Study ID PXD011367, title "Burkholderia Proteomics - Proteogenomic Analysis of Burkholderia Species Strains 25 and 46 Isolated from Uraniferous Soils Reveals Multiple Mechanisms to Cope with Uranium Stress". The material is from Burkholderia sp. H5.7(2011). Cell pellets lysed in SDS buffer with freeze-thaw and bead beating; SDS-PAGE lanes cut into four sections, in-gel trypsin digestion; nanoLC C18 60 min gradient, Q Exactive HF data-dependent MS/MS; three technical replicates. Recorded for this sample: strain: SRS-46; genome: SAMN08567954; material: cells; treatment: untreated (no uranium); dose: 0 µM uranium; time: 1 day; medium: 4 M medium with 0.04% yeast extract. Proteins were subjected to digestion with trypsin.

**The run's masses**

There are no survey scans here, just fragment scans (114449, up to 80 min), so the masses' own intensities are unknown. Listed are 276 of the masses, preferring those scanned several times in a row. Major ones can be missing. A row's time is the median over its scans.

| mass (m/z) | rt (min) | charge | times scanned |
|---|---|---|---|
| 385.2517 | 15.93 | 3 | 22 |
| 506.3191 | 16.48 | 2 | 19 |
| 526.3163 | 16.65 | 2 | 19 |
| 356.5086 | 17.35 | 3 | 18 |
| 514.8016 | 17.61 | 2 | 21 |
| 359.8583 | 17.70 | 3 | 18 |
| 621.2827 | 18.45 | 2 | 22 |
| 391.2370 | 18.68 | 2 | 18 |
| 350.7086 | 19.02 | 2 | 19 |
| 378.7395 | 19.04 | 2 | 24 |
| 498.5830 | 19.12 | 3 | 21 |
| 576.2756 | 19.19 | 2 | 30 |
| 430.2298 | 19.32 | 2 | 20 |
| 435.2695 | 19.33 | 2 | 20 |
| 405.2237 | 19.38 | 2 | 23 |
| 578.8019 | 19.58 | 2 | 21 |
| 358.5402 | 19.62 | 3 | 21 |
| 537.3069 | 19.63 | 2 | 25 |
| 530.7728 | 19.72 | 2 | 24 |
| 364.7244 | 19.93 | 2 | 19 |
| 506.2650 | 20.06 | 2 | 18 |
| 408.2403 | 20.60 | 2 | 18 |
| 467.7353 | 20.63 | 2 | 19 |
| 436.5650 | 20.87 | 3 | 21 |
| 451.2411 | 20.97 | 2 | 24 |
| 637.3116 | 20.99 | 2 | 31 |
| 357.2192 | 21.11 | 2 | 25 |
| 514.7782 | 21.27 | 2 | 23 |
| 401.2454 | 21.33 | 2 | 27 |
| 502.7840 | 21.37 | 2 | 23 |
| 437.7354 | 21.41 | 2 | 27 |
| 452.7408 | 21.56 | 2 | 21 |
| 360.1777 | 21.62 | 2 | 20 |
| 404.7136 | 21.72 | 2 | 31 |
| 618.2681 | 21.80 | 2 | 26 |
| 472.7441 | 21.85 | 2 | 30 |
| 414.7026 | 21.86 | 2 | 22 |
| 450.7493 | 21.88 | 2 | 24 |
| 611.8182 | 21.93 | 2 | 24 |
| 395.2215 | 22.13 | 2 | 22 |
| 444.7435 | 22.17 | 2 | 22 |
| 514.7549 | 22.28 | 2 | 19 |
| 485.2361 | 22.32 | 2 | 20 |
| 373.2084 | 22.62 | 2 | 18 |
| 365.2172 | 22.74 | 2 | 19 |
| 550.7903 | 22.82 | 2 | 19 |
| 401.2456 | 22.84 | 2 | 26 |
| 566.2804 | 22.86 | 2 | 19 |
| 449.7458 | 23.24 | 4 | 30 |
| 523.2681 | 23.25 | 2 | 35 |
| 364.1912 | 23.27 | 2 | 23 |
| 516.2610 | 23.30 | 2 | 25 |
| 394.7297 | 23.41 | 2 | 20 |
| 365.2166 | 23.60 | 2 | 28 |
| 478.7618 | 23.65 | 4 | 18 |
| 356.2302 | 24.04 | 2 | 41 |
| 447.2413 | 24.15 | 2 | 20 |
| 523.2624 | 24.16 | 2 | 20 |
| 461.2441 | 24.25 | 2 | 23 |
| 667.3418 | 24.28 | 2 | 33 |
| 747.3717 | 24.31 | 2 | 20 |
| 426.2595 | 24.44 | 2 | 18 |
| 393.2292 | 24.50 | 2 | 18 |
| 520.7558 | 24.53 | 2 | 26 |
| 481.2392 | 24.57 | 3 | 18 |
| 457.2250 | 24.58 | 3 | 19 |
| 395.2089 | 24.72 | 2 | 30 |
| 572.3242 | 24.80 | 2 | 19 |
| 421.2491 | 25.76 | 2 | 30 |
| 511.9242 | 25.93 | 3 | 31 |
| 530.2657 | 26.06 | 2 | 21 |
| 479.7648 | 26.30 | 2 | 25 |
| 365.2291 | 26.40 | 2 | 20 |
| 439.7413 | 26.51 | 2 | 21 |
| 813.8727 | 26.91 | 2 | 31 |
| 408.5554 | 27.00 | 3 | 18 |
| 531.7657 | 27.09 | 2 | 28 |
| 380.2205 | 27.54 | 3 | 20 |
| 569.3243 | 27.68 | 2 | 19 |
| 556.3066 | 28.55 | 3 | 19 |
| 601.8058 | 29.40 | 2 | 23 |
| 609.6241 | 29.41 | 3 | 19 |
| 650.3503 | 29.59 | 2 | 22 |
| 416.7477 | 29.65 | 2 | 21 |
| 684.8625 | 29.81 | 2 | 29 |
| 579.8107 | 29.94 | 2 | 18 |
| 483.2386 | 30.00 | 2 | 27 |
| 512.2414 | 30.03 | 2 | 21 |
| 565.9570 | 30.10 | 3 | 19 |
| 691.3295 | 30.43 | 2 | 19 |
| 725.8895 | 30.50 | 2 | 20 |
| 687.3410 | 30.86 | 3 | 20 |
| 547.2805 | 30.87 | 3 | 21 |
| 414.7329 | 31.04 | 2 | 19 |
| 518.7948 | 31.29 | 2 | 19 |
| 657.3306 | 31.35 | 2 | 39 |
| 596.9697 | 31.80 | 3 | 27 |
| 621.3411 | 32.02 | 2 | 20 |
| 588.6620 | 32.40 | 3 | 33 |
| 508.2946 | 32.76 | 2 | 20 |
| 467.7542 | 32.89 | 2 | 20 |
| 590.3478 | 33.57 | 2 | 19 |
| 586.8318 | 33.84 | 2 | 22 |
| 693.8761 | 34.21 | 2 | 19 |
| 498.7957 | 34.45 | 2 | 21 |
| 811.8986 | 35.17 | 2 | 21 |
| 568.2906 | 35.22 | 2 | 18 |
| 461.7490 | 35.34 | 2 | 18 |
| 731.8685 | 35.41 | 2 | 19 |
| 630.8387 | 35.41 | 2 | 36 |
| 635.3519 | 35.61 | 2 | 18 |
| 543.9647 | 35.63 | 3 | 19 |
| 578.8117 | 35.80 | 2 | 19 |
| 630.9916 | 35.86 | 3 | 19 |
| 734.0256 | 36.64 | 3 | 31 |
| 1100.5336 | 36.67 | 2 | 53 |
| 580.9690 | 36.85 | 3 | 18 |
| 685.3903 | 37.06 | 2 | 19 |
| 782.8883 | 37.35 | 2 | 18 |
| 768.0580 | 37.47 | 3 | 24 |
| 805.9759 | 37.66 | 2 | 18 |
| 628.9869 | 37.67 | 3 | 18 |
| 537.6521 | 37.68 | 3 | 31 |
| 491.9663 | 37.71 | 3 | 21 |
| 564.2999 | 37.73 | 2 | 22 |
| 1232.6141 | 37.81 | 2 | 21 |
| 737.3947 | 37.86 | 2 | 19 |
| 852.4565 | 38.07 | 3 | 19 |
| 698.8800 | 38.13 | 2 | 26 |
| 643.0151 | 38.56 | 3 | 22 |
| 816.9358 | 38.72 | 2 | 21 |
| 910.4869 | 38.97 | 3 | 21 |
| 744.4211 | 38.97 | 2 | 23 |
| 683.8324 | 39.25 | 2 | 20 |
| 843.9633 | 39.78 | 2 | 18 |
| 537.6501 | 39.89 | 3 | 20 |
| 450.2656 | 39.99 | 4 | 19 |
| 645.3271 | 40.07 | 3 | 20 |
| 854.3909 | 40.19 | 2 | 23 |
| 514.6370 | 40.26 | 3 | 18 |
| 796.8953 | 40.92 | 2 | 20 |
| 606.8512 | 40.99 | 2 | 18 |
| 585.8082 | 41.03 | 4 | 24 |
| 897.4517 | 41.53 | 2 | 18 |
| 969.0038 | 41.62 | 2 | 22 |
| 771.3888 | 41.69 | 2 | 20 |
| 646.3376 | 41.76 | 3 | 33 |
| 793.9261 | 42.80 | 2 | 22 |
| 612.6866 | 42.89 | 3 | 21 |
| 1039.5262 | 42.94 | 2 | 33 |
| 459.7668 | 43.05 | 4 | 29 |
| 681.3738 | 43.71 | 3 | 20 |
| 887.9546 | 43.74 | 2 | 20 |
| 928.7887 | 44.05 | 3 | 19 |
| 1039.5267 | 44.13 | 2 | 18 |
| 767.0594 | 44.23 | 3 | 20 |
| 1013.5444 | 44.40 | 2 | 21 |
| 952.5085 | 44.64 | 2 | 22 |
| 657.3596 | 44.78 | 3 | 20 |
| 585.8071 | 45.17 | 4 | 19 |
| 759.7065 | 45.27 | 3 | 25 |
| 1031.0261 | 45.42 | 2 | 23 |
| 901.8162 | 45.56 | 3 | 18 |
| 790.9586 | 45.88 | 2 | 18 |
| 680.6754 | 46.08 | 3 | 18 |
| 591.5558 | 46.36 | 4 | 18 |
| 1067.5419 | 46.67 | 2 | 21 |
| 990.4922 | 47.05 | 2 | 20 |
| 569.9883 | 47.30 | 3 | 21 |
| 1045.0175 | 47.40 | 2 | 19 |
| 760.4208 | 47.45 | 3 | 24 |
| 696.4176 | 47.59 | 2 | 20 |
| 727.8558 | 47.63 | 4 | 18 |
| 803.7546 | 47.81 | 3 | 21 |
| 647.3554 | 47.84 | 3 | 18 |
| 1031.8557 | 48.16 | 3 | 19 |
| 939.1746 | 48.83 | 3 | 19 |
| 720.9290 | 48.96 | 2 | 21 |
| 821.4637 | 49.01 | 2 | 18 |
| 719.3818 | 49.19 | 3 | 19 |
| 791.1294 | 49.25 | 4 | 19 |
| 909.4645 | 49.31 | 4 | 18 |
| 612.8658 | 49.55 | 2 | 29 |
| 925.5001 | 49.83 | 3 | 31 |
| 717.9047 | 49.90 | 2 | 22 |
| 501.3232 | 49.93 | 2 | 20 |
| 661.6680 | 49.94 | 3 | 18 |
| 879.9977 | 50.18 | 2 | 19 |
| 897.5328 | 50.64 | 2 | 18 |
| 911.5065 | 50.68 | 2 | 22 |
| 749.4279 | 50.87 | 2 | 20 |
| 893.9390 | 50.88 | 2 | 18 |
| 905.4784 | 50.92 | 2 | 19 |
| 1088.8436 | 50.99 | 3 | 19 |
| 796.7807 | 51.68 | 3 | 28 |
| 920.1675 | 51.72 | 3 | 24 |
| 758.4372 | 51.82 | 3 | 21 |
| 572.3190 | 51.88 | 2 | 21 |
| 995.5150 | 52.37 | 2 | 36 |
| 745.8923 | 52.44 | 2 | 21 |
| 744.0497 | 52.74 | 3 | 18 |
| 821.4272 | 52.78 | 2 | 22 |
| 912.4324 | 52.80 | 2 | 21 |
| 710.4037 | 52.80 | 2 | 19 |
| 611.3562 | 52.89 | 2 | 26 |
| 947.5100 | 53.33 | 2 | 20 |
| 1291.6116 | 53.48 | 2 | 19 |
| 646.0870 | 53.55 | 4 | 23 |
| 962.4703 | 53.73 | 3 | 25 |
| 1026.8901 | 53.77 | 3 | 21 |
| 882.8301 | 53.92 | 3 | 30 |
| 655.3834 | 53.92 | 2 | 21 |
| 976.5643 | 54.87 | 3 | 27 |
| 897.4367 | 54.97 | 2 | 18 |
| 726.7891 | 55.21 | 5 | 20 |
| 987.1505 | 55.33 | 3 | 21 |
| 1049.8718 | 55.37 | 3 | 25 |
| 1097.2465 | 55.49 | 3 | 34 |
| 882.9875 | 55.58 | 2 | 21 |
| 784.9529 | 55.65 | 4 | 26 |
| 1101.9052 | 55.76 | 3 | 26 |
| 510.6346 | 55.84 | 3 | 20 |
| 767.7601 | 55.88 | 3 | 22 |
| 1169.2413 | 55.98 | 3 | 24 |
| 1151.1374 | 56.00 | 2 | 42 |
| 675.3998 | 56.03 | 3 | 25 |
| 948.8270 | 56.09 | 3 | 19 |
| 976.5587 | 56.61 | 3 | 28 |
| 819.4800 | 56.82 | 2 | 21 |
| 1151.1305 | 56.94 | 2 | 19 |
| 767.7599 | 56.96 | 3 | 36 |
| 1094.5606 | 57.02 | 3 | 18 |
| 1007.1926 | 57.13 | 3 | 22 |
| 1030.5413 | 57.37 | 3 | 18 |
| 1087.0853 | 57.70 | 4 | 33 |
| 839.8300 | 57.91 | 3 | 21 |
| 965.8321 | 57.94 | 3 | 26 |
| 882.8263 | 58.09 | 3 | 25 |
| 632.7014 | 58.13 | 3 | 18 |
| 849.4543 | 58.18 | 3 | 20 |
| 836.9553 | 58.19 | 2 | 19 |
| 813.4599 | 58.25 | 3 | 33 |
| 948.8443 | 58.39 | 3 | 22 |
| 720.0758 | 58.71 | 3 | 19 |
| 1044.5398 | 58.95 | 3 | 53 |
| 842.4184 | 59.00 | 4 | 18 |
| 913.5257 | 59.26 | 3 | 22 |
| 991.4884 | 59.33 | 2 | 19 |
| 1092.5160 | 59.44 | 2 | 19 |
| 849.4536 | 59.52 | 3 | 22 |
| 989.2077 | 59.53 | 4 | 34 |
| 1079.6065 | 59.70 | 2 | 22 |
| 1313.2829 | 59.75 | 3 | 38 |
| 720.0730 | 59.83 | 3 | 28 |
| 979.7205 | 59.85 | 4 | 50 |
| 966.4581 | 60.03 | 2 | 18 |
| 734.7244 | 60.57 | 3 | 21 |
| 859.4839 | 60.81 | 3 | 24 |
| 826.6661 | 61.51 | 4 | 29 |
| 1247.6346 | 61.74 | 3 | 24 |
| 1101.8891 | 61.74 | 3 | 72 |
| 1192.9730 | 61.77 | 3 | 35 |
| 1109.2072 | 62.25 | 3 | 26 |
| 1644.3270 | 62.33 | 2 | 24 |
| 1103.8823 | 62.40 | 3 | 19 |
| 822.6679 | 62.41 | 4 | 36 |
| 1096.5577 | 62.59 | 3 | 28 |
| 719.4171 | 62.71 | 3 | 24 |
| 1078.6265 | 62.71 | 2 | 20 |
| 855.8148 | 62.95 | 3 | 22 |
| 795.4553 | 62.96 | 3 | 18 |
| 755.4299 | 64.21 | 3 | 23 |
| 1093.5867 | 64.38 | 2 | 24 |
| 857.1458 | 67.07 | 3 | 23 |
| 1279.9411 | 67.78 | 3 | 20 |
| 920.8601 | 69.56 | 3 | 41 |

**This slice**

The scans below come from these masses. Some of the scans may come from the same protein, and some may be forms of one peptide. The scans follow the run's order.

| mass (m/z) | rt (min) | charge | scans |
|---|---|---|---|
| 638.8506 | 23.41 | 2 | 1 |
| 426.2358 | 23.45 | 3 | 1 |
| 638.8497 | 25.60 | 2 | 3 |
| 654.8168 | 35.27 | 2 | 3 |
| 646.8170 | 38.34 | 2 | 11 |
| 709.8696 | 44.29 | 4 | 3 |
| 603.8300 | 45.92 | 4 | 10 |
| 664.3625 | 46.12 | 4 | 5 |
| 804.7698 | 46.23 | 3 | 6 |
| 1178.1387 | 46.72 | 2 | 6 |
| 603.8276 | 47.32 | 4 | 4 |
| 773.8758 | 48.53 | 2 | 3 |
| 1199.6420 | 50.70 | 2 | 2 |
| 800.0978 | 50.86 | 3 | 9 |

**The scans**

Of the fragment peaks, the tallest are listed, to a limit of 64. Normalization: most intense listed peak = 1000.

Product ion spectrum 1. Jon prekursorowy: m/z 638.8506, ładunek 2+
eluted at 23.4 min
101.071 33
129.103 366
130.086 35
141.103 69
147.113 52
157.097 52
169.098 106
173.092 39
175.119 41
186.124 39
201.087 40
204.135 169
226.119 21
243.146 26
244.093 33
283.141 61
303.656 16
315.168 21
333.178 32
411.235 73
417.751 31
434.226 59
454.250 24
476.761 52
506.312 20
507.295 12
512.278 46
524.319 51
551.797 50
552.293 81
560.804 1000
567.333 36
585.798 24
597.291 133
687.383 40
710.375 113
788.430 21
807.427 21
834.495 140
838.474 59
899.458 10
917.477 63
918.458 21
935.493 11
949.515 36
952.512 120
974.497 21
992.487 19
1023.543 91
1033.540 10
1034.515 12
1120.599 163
Ions assigned: y1 147.113, y2 204.135, y3 333.178, y4 434.226, y5 597.291, y6 710.375, y7 838.474, y8 952.512, y8++ 476.761, y9 1023.543, y9++ 512.278, y10 1120.599, y10++ 560.804, b2 157.097, y1-NH3 130.086, y2-H2O 186.124, y3-H2O 315.168, y8-NH3 935.493, y10-H2O++ 551.797, y10-NH3++ 552.293, a2 129.103, int(PA-CO) 141.103, int(PA) 169.098, int(NK) 243.146, int(PAN) 283.141, int(PANK) 411.235, int(PANKI) 524.319, int(PANKIY) 687.383
Putative IDs:
- GVPANKIYTEGK, 0.99
From: a variant or close relative of OmpA-like domain-containing protein (WK53_21615, A0AAW3NJX5, Burkholderia ubonensis)

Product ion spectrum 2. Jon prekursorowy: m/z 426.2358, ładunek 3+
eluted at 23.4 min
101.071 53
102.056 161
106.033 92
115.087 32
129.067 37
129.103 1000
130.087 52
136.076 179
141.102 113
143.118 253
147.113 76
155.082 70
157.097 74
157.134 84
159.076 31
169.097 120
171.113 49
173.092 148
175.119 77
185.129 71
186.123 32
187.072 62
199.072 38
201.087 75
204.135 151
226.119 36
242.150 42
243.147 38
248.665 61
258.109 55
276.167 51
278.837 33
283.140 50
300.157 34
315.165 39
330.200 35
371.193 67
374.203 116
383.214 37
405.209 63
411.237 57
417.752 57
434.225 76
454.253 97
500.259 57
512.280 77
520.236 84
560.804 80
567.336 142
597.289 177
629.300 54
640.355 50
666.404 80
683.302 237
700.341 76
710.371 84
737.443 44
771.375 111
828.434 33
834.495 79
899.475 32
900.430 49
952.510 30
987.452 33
The same neutral mass as scan 1, at another charge and at about the same time. Recurring here: scan 1's y1, y2, y4, y5, y6, y8, y9++ and y10++.
Ions assigned: y1 147.113, y2 204.135, y4 434.225, y5 597.289, y6 710.371, y8 952.510, y9++ 512.280, y10++ 560.804, y10+++ 374.203, b2 157.097, y1-NH3 130.087, y2-H2O 186.123, y3-H2O 315.165, a2 129.103, int(PAN) 283.140, int(PANK) 411.237, Imm-E 102.056, Imm-Y 136.076
Putative IDs:
- GVPANKIYTEGK, 0.99
From: a variant or close relative of OmpA-like domain-containing protein (WK53_21615, A0AAW3NJX5, Burkholderia ubonensis)
Further peaks fit a co-eluting peptide: AEQDPAVLAHAR (3+), giving y1 175.119, b2 201.087, y3 383.214, y4 454.253, y5 567.336, y6 666.404, y7 737.443, y8 834.495

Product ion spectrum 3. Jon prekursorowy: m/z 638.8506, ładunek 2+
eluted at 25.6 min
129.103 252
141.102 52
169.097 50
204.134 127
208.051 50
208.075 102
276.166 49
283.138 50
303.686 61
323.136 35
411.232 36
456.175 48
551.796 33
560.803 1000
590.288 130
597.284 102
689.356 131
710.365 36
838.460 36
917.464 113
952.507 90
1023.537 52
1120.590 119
Same precursor as scan 1, but 2 min later. Shared peaks include scan 1's y2, y5, y6, y7, y8, y9, y10 and y10++.
Ions assigned: y2 204.134, y5 597.284, y6 710.365, y7 838.460, y8 952.507, y9 1023.537, y10 1120.590, y10++ 560.803, y10-H2O++ 551.796, a2 129.103, int(PA-CO) 141.102, int(PA) 169.097, int(PAN) 283.138, int(PANK) 411.232
Putative IDs:
- GVPANKIYTEGK, 0.99
From: a variant or close relative of OmpA-like domain-containing protein (WK53_21615, A0AAW3NJX5, Burkholderia ubonensis)

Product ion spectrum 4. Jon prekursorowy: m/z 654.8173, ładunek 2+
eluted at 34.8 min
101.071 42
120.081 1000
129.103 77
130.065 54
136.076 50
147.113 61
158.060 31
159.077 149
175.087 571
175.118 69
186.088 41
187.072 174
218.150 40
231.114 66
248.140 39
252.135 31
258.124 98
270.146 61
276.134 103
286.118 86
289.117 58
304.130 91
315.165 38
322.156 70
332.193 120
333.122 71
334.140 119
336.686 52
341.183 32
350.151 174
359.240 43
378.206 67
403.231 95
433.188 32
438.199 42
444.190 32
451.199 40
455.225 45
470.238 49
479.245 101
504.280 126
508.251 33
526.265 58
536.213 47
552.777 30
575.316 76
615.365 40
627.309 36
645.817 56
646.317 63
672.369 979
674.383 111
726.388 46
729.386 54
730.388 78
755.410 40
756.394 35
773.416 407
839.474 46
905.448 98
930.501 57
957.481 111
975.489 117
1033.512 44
Ions assigned: y1 147.113, y2 218.150, y3 332.193, y4 403.231, y5 504.280, y6 575.316, y7 672.369, y7++ 336.686, y8 773.416, y9 975.489, b2 187.072, b3 334.140, b4 536.213, y1-H2O 129.103, y3-NH3 315.165, y8-H2O 755.410, y8-NH3 756.394, y8-H2O++ 378.206, y9-H2O 957.481, y9-H2O++ 479.245, y10-H2O++ 552.777, a2 159.077, precursor-H2O++ 645.817, int(AN) 186.088, int(TPA-H2O) 252.135, int(TPA) 270.146, int(W(ox)T-CO) 276.134, int(W(ox)T-H2O) 286.118, int(W(ox)T) 304.130, int(FW(ox)-CO) 322.156, int(PATA) 341.183, int(FW(ox)) 350.151, int(FW(ox)T-H2O) 433.188, int(FW(ox)T) 451.199, int(PATAN) 455.225, int(PATANA) 526.265, Imm-F 120.081, precursor-H2O++ iso1 646.317
Putative IDs:
- DAFW(ox)TPATANAK, 0.90
From: OmpA-like domain-containing protein (WK53_21615, A0AAW3NJX5, Burkholderia ubonensis)

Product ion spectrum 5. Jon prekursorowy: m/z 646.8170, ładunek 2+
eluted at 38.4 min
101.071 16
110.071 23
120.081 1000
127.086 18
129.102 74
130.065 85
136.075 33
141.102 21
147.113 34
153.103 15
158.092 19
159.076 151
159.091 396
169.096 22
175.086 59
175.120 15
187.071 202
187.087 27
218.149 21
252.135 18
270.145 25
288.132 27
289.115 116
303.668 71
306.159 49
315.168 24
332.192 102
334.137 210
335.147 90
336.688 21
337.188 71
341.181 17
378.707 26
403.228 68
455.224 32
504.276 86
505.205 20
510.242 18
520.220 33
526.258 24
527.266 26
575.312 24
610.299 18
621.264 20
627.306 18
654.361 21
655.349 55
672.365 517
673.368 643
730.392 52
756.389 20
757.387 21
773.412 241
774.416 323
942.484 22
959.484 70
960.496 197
Relative to scan 4, the neutral mass is about 16.00 Da lighter. The peaks in common include that scan's y2, y3, y4, y5, y6, y7, y7++ and y8. Shifted by that mass: scan 4's b4 to 520.220, y9 to 959.484.
Ions assigned: y1 147.113, y2 218.149, y3 332.192, y4 403.228, y5 504.276, y6 575.312, y7 672.365, y7++ 336.688, y8 773.412, y9 959.484, b2 187.071, b3 334.137, b4 520.220, b5 621.264, y1-H2O 129.102, y3-NH3 315.168, y7-H2O 654.361, y8-NH3 756.389, a2 159.076, int(PA-CO) 141.102, int(PA) 169.096, int(TPA-H2O) 252.135, int(TPA) 270.145, int(WT) 288.132, int(PATA) 341.181, int(PATAN) 455.224, int(PATANA) 526.258, Imm-F 120.081, Imm-W 159.091
Putative IDs:
- DAFWTPATANAK, 0.99
From: OmpA-like domain-containing protein (WK53_21615, A0AAW3NJX5, Burkholderia ubonensis)

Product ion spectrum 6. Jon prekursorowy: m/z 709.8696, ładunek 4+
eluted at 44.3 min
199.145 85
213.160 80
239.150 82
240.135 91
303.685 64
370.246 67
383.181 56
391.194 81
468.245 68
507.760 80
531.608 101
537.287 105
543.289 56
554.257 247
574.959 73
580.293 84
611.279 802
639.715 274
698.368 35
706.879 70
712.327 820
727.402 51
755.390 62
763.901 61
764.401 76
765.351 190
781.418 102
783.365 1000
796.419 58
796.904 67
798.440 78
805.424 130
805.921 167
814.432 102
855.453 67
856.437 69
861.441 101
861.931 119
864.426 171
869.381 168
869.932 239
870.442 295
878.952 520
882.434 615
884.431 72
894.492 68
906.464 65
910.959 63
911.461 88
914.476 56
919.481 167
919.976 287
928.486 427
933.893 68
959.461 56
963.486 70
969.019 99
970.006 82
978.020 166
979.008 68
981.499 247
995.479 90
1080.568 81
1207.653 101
Ions assigned: -
Putative IDs: no confident match

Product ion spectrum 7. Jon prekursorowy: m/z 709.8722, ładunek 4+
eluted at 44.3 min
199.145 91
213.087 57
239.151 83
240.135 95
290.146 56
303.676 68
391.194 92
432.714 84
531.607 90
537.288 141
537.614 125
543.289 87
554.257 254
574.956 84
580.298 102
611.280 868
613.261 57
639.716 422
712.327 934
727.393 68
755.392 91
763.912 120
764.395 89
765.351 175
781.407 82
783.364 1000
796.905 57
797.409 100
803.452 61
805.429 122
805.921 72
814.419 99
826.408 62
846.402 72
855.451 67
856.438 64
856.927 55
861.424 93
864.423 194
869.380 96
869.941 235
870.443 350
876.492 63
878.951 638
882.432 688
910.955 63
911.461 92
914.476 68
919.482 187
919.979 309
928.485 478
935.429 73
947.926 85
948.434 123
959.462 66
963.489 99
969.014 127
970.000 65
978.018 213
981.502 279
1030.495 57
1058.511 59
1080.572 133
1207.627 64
Ions assigned: -
Putative IDs: none found

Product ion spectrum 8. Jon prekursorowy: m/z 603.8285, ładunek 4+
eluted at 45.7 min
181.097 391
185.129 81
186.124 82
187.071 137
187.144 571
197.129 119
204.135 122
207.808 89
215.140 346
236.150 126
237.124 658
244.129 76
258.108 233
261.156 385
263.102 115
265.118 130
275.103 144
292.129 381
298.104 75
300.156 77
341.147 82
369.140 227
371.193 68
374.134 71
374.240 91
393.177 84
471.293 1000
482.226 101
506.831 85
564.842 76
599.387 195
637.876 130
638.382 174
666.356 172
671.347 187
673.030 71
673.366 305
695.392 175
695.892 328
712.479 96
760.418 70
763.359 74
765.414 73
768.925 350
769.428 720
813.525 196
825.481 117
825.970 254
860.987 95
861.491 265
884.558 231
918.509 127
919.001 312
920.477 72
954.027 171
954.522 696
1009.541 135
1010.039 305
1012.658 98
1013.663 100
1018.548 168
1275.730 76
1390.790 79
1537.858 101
Ions assigned: -
Putative IDs: no confident match

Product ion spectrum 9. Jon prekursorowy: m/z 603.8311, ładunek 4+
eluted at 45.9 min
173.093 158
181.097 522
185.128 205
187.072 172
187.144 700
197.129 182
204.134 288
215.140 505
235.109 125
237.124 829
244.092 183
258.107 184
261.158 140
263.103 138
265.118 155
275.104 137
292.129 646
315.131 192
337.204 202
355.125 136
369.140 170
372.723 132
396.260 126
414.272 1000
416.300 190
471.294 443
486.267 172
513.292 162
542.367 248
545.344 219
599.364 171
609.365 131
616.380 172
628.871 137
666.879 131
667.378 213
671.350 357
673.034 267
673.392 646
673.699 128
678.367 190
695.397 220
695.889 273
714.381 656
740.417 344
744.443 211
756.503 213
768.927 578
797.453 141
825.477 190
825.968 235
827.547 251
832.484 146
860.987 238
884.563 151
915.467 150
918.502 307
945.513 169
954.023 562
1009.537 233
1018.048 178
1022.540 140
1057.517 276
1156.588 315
Ions assigned: y2 204.134, y4 414.272, y5 542.367, y7 756.503, y8 827.547, y11++ 609.365, y12++ 695.397, y13++ 768.927, y14++ 825.477, y15++ 860.987, y16++ 918.502, y17++ 954.023, y18++ 1018.048, b2 215.140, y4-H2O 396.260, y17-NH3++ 945.513, y18-NH3++ 1009.537, b2-H2O 197.129, a2 187.144, int(ADA) 258.107, int(QAD) 315.131
Putative IDs:
- ITYQADALFD(cam)FDKATLKPLGK, 0.55
- ITYQAD(cam)ALFDFDKATLKPLGK, 0.05
- ITYQADALFDFD(cam)KATLKPLGK, 0.05
- something unlisted, 0.35
From: OmpA-like domain-containing protein (WK53_21615, A0AAW3NJX5, Burkholderia ubonensis), if the peptide is right

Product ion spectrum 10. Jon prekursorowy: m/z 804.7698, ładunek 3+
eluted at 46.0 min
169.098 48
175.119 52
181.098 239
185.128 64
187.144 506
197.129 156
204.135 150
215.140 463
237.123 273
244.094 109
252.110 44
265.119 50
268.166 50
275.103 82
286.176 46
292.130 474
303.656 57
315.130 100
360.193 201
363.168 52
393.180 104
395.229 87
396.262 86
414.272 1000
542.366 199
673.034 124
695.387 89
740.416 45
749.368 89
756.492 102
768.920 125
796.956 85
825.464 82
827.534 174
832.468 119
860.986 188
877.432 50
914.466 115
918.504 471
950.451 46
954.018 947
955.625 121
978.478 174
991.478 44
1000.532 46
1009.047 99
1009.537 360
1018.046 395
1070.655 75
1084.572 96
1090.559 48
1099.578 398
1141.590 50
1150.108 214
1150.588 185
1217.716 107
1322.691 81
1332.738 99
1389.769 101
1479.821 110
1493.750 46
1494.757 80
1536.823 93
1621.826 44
Ions assigned: y2 204.135, y4 414.272, y5 542.366, y7 756.492, y8 827.534, y9 955.625, y10 1070.655, y11 1217.716, y12 1389.769, y12++ 695.387, y13 1536.823, y13++ 768.920, y14++ 825.464, y15++ 860.986, y16++ 918.504, y17++ 954.018, y18++ 1018.046, y19++ 1099.578, y20++ 1150.108, b2 215.140, y4-H2O 396.262, y18-H2O++ 1009.047, y18-NH3++ 1009.537, y19-H2O++ 1090.559, y20-NH3++ 1141.590, b2-H2O 197.129, b3-H2O 360.193, a2 187.144, int(AL) 185.128, int(TY-CO) 237.123, int(TY) 265.119, int(PLG) 268.166, int(ATL) 286.176, int(YQ) 292.130, int(QAD) 315.130, int(YQA) 363.168
Putative IDs:
- ITYQADALFD(cam)FDKATLKPLGK, 0.70
- something unlisted, 0.30
From: OmpA-like domain-containing protein (WK53_21615, A0AAW3NJX5, Burkholderia ubonensis), if the peptide is right

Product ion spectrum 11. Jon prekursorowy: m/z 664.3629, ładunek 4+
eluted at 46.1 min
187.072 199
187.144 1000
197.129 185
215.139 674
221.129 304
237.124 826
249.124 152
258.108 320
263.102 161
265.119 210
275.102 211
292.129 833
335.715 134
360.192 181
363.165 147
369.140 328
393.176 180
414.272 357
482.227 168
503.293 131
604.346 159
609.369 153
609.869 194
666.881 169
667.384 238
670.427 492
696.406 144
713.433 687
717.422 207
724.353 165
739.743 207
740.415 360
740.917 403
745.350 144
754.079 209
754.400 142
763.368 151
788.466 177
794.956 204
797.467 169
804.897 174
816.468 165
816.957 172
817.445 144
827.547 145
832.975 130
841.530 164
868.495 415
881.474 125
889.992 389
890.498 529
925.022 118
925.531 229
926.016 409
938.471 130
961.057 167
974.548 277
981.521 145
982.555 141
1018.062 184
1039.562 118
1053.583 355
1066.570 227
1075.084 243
Ions assigned: y4 503.293, y6 713.433, y7 841.530, y14++ 816.468, y15++ 889.992, y18++ 1039.562, y19++ 1075.084, b2 215.139, b7 763.368, y6-NH3 696.406, y15-NH3++ 881.474, y19-NH3++ 1066.570, b2-H2O 197.129, b3-H2O 360.192, b7-H2O 745.350, a2 187.144, int(ADA) 258.108, int(YQA) 363.165, int(TYQ) 393.176, int(KATL) 414.272, y15++ iso1 890.498
Putative IDs:
- ITYQADALFDFDKATLKPLGK(carb)QK, 0.35
- something unlisted, 0.65
From: OmpA-like domain-containing protein (WK53_21615, A0AAW3NJX5, Burkholderia ubonensis), if the peptide is right

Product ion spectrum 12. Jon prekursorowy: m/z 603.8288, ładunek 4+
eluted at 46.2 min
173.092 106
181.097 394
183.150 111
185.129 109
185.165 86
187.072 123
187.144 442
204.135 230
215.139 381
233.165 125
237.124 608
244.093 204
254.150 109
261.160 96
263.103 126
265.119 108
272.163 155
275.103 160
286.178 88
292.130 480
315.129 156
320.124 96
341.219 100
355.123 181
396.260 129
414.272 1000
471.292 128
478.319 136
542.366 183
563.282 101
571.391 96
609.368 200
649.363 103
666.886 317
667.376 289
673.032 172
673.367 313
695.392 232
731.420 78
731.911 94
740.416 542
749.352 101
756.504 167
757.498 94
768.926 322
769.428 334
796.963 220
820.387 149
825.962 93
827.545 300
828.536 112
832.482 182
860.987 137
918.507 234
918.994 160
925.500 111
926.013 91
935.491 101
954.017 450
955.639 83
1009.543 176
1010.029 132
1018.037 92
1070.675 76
Ions assigned: y2 204.135, y4 414.272, y5 542.366, y7 756.504, y8 827.545, y9 955.639, y9++ 478.319, y10 1070.675, y11++ 609.368, y12++ 666.886, y13++ 740.416, y14++ 796.963, y15++ 832.482, y16++ 918.507, y17++ 954.017, y18++ 1018.037, b2 215.139, b6 749.352, b7 820.387, y4-H2O 396.260, y13-H2O++ 731.420, y13-NH3++ 731.911, y18-NH3++ 1009.543, a2 187.144, int(AT) 173.092, int(AL) 185.129, int(LF-CO) 233.165, int(TY-CO) 237.124, int(AD(cam)) 244.093, int(LF) 261.160, int(FD) 263.103, int(TY) 265.119, int(ATL) 286.178, int(YQ) 292.130, int(AD(cam)A) 315.129
Putative IDs:
- ITYQAD(cam)ALFDFDKATLKPLGK, 0.45
- (cam)-ITYQADALFDFDKATLKPLGK, 0.20
- something unlisted, 0.35
From: OmpA-like domain-containing protein (WK53_21615, A0AAW3NJX5, Burkholderia ubonensis), if the peptide is right

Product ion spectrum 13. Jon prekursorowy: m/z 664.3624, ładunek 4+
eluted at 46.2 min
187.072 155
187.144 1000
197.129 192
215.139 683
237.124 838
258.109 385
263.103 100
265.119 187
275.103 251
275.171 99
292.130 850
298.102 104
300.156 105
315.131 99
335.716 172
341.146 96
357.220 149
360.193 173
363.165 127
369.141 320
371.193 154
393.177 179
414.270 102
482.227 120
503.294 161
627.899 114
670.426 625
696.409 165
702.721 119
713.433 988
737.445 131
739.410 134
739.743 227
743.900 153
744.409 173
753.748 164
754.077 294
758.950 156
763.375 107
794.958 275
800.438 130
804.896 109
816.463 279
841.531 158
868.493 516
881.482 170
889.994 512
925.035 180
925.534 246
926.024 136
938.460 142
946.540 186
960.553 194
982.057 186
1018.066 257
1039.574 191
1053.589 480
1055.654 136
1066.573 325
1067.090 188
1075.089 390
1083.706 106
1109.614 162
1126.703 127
Ions assigned: y2 275.171, y4 503.294, y6 713.433, y6++ 357.220, y7 841.531, y9 1055.654, y10 1126.703, y11++ 627.899, y13++ 758.950, y14++ 816.463, y15++ 889.994, y16++ 946.540, y17++ 982.057, y18++ 1039.574, y19++ 1075.089, b2 215.139, y6-NH3 696.409, y15-NH3++ 881.482, y19-NH3++ 1066.573, b2-H2O 197.129, b3-H2O 360.193, a2 187.144, int(AD) 187.072, int(TY-CO) 237.124, int(ADA) 258.109, int(FD) 263.103, int(TY) 265.119, int(YQ) 292.130, int(DAL) 300.156, int(QAD) 315.131, int(YQA) 363.165, int(ADAL) 371.193, int(TYQ) 393.177, int(KATL) 414.270
Putative IDs:
- ITYQADALFDFDKATLKPLGK(carb)QK, 0.80
- something unlisted, 0.20
From: OmpA-like domain-containing protein (WK53_21615, A0AAW3NJX5, Burkholderia ubonensis), if the peptide is right

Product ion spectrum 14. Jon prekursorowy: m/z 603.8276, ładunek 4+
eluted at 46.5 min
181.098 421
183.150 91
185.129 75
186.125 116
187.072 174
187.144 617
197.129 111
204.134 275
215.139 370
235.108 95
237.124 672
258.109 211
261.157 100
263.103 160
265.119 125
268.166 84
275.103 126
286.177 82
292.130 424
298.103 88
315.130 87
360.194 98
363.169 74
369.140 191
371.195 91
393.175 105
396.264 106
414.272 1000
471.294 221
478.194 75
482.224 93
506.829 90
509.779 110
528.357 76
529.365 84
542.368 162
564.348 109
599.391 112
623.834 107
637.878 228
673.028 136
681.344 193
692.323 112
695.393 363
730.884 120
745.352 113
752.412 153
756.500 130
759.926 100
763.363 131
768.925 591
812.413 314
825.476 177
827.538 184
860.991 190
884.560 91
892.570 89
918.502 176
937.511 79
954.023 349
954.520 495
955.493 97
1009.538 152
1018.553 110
Ions assigned: y2 204.134, y4 414.272, y5 542.368, y7 756.500, y8 827.538, y9++ 506.829, y10++ 564.348, y11++ 637.878, y12++ 695.393, y13++ 768.925, y14++ 825.476, y15++ 860.991, y16++ 918.502, y17++ 954.023, b2 215.139, b6 692.323, b7 763.363, y2-H2O 186.125, y4-H2O 396.264, y13-H2O++ 759.926, y18-NH3++ 1009.538, b2-H2O 197.129, b3-H2O 360.194, b7-H2O 745.352, a2 187.144, int(AL) 185.129, int(AD) 187.072, int(FD-CO) 235.108, int(TY-CO) 237.124, int(ADA) 258.109, int(FD) 263.103, int(TY) 265.119, int(PLG) 268.166, int(ATL) 286.177, int(YQ) 292.130, int(QAD) 315.130, int(YQA) 363.169, int(ADAL) 371.195, int(TYQ) 393.175, int(K(cam)ATL) 471.294, int(YQAD) 478.194, y17++ iso1 954.520
Putative IDs:
- ITYQADALFDFDK(cam)ATLKPLGK, 0.45
- ITYQADALFDFD(cam)KATLKPLGK, 0.25
- something unlisted, 0.30
From: OmpA-like domain-containing protein (WK53_21615, A0AAW3NJX5, Burkholderia ubonensis), if the peptide is right

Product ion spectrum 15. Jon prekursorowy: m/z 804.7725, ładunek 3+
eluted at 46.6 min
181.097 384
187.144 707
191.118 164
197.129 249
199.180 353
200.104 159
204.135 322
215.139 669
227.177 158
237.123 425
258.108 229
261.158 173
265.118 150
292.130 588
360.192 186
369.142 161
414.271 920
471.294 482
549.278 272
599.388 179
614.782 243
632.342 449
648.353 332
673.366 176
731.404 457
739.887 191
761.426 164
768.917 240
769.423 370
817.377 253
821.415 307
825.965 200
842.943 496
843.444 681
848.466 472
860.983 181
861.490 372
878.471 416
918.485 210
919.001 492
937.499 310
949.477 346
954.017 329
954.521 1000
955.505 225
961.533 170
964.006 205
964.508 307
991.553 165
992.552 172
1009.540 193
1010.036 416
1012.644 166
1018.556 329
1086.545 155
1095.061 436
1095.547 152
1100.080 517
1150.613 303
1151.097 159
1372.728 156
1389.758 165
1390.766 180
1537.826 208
Ions assigned: y2 204.135, y4 414.271, y5 599.388, y9 1012.644, y12 1389.758, y13++ 768.917, y15++ 860.983, y16++ 918.485, y17++ 954.017, b2 215.139, y12-NH3 1372.728, y18-NH3++ 1009.540, b2-H2O 197.129, b3-H2O 360.192, a2 187.144, int(ADA) 258.108, int(ATLK(cam)) 471.294, y13++ iso1 769.423, y15++ iso1 861.490, y18-NH3++ iso1 1010.036, y12 iso1 1390.766
Putative IDs:
- ITYQADALFDFDKATLK(cam)PLGK, 0.35
- ITYQADALFDFDKATLKPLGK(cam), 0.35
- something unlisted, 0.30
From: OmpA-like domain-containing protein (WK53_21615, A0AAW3NJX5, Burkholderia ubonensis), if the peptide is right

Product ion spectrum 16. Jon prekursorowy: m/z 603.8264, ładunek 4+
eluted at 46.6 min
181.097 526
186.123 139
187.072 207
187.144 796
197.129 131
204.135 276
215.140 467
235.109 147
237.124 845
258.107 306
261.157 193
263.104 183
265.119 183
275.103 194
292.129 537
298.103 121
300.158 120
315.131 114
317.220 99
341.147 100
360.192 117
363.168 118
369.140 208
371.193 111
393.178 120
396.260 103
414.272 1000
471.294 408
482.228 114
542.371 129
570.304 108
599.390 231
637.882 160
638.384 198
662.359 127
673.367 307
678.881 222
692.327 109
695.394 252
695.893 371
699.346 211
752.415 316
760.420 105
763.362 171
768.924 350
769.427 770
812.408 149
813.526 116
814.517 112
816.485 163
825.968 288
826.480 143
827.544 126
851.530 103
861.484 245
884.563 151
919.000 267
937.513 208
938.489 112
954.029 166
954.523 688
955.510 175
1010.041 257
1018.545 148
Ions assigned: y2 204.135, y3 317.220, y4 414.272, y5 599.390, y7 813.526, y8 884.563, y11++ 637.882, y12++ 695.394, y13++ 768.924, y17++ 954.029, b2 215.140, b6 692.327, b7 763.362, y2-H2O 186.123, y4-H2O 396.260, y13-NH3++ 760.420, b2-H2O 197.129, b3-H2O 360.192, a2 187.144, int(ADA) 258.107, int(DAL) 300.158, int(QAD) 315.131, int(YQA) 363.168, int(ADAL) 371.193, int(TYQ) 393.178, int(ATLK(cam)) 471.294, y11++ iso1 638.384, y12++ iso1 695.893
Putative IDs:
- ITYQADALFDFDKATLK(cam)PLGK, 0.60
- ITYQADALFDFD(cam)KATLKPLGK, 0.10
- something unlisted, 0.30
From: OmpA-like domain-containing protein (WK53_21615, A0AAW3NJX5, Burkholderia ubonensis), if the peptide is right

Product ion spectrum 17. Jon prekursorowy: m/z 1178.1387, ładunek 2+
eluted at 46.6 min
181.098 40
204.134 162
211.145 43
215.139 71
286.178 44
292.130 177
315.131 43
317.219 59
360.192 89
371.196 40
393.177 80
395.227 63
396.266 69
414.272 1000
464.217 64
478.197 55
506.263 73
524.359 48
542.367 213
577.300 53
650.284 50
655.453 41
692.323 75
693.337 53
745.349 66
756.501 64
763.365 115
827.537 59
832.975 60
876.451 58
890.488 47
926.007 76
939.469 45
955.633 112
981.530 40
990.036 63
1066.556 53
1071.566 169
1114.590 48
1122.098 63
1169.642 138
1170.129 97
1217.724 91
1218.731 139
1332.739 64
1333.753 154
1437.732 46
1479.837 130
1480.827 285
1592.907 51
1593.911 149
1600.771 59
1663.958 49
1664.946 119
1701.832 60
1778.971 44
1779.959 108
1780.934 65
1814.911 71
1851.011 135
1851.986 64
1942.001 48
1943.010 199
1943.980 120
Ions assigned: y2 204.134, y3 317.219, y4 414.272, y5 542.367, y6 655.453, y7 756.501, y8 827.537, y9 955.633, y11 1217.724, y13 1479.837, y14 1592.907, y15 1663.958, y16 1778.971, b2 215.139, b4 506.263, b5 577.300, b6 692.323, b7 763.365, b8 876.451, b17 1942.001, b3-H2O 360.192, b7-H2O 745.349, int(PL) 211.145, int(ATL) 286.178, int(YQ) 292.130, int(QAD) 315.131, int(ADAL) 371.196, int(TYQ) 393.177, int(TYQA) 464.217, int(YQAD) 478.197
Putative IDs:
- ITYQADALFDFDKATLKPLGK, 0.99
From: OmpA-like domain-containing protein (WK53_21615, A0AAW3NJX5, Burkholderia ubonensis)

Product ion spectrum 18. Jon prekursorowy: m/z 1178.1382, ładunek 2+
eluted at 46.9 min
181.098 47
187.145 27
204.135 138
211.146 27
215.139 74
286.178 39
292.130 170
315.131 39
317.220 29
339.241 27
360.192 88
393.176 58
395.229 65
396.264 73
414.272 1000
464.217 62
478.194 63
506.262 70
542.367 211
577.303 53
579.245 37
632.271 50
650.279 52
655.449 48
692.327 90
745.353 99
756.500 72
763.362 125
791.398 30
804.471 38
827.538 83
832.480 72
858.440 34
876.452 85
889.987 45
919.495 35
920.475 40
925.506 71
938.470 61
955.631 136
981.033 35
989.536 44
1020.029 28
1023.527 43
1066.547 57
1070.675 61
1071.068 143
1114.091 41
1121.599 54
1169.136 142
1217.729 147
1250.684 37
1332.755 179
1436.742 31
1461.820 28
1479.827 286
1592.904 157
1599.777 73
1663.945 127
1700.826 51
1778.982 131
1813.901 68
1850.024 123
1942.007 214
Same precursor as scan 17 and at about the same time. Shared peaks include scan 17's y7, y8, y9, y11, y13, y14, y15 and y16.
Ions assigned: y2 204.135, y3 317.220, y4 414.272, y5 542.367, y6 655.449, y7 756.500, y8 827.538, y9 955.631, y10 1070.675, y11 1217.729, y12 1332.755, y13 1479.827, y14 1592.904, y15 1663.945, y15++ 832.480, y16 1778.982, y16++ 889.987, y17 1850.024, y17++ 925.506, y18++ 989.536, y19++ 1071.068, y20++ 1121.599, b2 215.139, b4 506.262, b5 577.303, b6 692.327, b7 763.362, b8 876.452, b9 1023.527, b14 1599.777, b15 1700.826, b16 1813.901, b17 1942.007, b18++ 1020.029, y4-H2O 396.264, y13-H2O 1461.820, y18-NH3++ 981.033, b3-H2O 360.192, b7-H2O 745.353, b8-H2O 858.440, b14-H2O++ 791.398, a2 187.145, precursor-H2O++ 1169.136, int(PL) 211.146, int(ATL) 286.178, int(YQ) 292.130, int(QAD) 315.131, int(LKP) 339.241, int(TYQ) 393.176, int(TYQA) 464.217, int(YQAD) 478.194
Putative IDs:
- ITYQADALFDFDKATLKPLGK, 0.99
From: OmpA-like domain-containing protein (WK53_21615, A0AAW3NJX5, Burkholderia ubonensis)

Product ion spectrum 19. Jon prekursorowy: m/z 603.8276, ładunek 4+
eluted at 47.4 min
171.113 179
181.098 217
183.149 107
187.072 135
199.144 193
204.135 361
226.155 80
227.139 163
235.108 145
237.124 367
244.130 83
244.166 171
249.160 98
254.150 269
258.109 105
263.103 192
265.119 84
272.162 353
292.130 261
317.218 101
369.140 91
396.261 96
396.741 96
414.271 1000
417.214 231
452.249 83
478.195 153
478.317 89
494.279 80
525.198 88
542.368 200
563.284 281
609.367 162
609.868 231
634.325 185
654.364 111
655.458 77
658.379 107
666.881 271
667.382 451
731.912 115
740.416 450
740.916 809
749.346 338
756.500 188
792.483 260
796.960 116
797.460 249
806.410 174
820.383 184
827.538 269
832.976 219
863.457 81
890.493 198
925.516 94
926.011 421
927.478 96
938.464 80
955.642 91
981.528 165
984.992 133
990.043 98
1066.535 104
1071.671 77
Compared with scan 17, the neutral mass is about 57.02 Da heavier. The peaks in common include that scan's y2, y3, y4, y5, y6, y7, y8 and y9. Moved by the same mass: scan 17's b2 to 272.162, b4 to 563.284, b5 to 634.325, b6 to 749.346, b7 to 820.383.
Ions assigned: y2 204.135, y3 317.218, y4 414.271, y5 542.368, y6 655.458, y7 756.500, y8 827.538, y9 955.642, y9++ 478.317, y11++ 609.367, y12++ 666.881, y13++ 740.416, y14++ 796.960, y17++ 925.516, b1 171.113, b2 272.162, b4 563.284, b5 634.325, b6 749.346, b7 820.383, y4-H2O 396.261, y13-NH3++ 731.912, b2-H2O 254.150, b3-H2O 417.214, a2 244.166, int(AD) 187.072, int(KP) 226.155, int(FD-CO) 235.108, int(TY-CO) 237.124, int(DK) 244.130, int(ADA) 258.109, int(FD) 263.103, int(TY) 265.119, int(YQ) 292.130, int(YQAD) 478.195, int(FDFD) 525.198, y11++ iso1 609.868
Putative IDs:
- (cam)-ITYQADALFDFDKATLKPLGK, 0.90
From: OmpA-like domain-containing protein (WK53_21615, A0AAW3NJX5, Burkholderia ubonensis)

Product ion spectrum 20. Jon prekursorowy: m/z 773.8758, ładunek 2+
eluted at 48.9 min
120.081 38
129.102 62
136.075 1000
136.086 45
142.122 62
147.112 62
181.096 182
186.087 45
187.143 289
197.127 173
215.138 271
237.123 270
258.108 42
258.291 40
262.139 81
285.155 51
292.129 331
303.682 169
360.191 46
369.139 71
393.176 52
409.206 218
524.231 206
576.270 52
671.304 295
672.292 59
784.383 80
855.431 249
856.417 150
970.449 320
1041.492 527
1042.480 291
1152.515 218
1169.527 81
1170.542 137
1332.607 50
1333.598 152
Relative to scan 18, this peptide measures about 808.52 Da lighter. Shared peaks include that scan's b2. Moved by the same mass: that scan's y9 to 147.112 (y1 here), y11 to 409.206 (y3 here), y12 to 524.231 (y4 here), y13 to 671.304 (y5 here), y14 to 784.383 (y6 here).
Ions assigned: y1 147.112, y2 262.139, y3 409.206, y4 524.231, y5 671.304, y6 784.383, y7 855.431, y8 970.449, y9 1041.492, y10 1169.527, y11 1332.607, b2 215.138, y1-H2O 129.102, y10-NH3 1152.515, y10-H2O++ 576.270, b2-H2O 197.127, b3-H2O 360.191, a2 187.143, int(ADA) 258.108, int(YQ) 292.129, int(TYQ) 393.176, Imm-F 120.081, Imm-Y 136.075
Putative IDs:
- ITYQADALFDFDK, 0.99
From: OmpA-like domain-containing protein (WK53_21615, A0AAW3NJX5, Burkholderia ubonensis)

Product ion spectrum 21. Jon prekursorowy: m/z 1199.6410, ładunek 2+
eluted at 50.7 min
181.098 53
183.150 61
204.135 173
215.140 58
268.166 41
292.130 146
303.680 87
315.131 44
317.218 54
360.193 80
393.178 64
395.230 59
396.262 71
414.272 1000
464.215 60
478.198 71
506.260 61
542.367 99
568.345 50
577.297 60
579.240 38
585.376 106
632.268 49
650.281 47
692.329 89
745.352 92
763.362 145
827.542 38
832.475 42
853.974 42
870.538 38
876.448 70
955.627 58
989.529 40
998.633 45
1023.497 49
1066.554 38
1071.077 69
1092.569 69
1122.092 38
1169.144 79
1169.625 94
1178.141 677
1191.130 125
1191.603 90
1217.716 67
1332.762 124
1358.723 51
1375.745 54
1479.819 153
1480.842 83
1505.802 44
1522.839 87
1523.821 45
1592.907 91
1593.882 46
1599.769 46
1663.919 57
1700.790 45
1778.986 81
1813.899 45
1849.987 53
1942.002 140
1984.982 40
Relative to scan 19, this peptide measures about 14.01 Da lighter. Recurring here: scan 19's y2, y3 and y4.
Ions assigned: y2 204.135, y3 317.218, y4 414.272, y5 585.376, y8 870.538, y9 998.633, y12 1375.745, y13 1522.839, y15++ 853.974, y19++ 1092.569, b2 215.140, b4 506.260, b5 577.297, b6 692.329, b7 763.362, b8 876.448, b9 1023.497, b14 1599.769, b15 1700.790, b16 1813.899, b17 1984.982, y4-H2O 396.262, y5-NH3 568.345, y12-NH3 1358.723, y13-NH3 1505.802, b3-H2O 360.193, b7-H2O 745.352, precursor-NH3++ 1191.130, int(PLG) 268.166, int(YQ) 292.130, int(QAD) 315.131, int(TYQ) 393.178, int(TYQA) 464.215
Putative IDs:
- ITYQADALFDFDKATLK(carb)PLGK, 0.90
From: OmpA-like domain-containing protein (WK53_21615, A0AAW3NJX5, Burkholderia ubonensis)

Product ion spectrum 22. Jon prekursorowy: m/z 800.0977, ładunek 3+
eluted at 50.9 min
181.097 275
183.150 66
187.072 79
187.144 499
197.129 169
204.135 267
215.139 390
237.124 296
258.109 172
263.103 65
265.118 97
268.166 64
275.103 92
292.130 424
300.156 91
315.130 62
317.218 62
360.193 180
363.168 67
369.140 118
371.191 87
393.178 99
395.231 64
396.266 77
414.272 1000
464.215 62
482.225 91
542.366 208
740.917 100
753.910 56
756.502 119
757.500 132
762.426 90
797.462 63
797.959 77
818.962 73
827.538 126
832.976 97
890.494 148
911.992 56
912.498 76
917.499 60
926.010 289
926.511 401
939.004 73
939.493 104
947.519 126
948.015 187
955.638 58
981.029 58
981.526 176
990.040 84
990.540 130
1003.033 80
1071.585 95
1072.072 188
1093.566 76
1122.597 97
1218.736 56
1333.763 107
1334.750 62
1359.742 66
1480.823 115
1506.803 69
Ions assigned: -
Putative IDs: none found

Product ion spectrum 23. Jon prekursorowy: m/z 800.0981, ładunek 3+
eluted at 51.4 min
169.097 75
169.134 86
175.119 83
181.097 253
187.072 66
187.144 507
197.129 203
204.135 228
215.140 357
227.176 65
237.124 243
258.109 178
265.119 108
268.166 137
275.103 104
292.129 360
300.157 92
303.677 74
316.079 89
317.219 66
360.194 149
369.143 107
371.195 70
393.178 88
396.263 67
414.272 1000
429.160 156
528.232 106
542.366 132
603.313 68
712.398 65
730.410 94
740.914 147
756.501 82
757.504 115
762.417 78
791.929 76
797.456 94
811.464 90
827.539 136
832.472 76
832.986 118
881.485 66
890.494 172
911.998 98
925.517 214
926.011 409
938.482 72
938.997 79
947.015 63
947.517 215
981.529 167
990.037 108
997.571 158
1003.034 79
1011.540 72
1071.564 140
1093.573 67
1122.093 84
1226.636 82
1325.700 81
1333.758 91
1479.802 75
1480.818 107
Ions assigned: -
Putative IDs: unidentified

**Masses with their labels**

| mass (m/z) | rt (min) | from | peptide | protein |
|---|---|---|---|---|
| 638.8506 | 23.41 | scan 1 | GVPANKIYTEGK | a variant or close relative of OmpA-like domain-containing protein (A0AAW3NJX5) |
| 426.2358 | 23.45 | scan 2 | GVPANKIYTEGK | a variant or close relative of OmpA-like domain-containing protein (A0AAW3NJX5) |
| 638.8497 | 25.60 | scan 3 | GVPANKIYTEGK | a variant or close relative of OmpA-like domain-containing protein (A0AAW3NJX5) |
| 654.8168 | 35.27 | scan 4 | DAFW(ox)TPATANAK | OmpA-like domain-containing protein (A0AAW3NJX5) |
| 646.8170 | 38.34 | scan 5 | DAFWTPATANAK | OmpA-like domain-containing protein (A0AAW3NJX5) |
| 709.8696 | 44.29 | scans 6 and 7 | unlabelled | - |
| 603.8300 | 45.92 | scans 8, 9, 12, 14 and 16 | ITYQADALFDFDKATLK(cam)PLGK (uncertain) | OmpA-like domain-containing protein (A0AAW3NJX5), if the peptide is right |
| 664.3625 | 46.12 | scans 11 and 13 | ITYQADALFDFDKATLKPLGK(carb)QK (uncertain) | OmpA-like domain-containing protein (A0AAW3NJX5), if the peptide is right |
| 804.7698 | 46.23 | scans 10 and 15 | ITYQADALFD(cam)FDKATLKPLGK (uncertain) | OmpA-like domain-containing protein (A0AAW3NJX5), if the peptide is right |
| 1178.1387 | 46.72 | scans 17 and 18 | ITYQADALFDFDKATLKPLGK | OmpA-like domain-containing protein (A0AAW3NJX5) |
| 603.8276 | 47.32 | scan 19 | (cam)-ITYQADALFDFDKATLKPLGK | OmpA-like domain-containing protein (A0AAW3NJX5) |
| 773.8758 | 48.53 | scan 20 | ITYQADALFDFDK | OmpA-like domain-containing protein (A0AAW3NJX5) |
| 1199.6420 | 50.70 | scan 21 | ITYQADALFDFDKATLK(carb)PLGK | OmpA-like domain-containing protein (A0AAW3NJX5) |
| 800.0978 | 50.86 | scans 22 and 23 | unlabelled | - |

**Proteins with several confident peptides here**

- Scans 1, 2, 3, 4, 5, 17, 18, 19, 20 and 21: 4 peptides of OmpA-like domain-containing protein (WK53_21615, A0AAW3NJX5, Burkholderia ubonensis) or of its close relatives. Scans 9, 10, 11, 12, 13, 14, 15 and 16 may belong here too.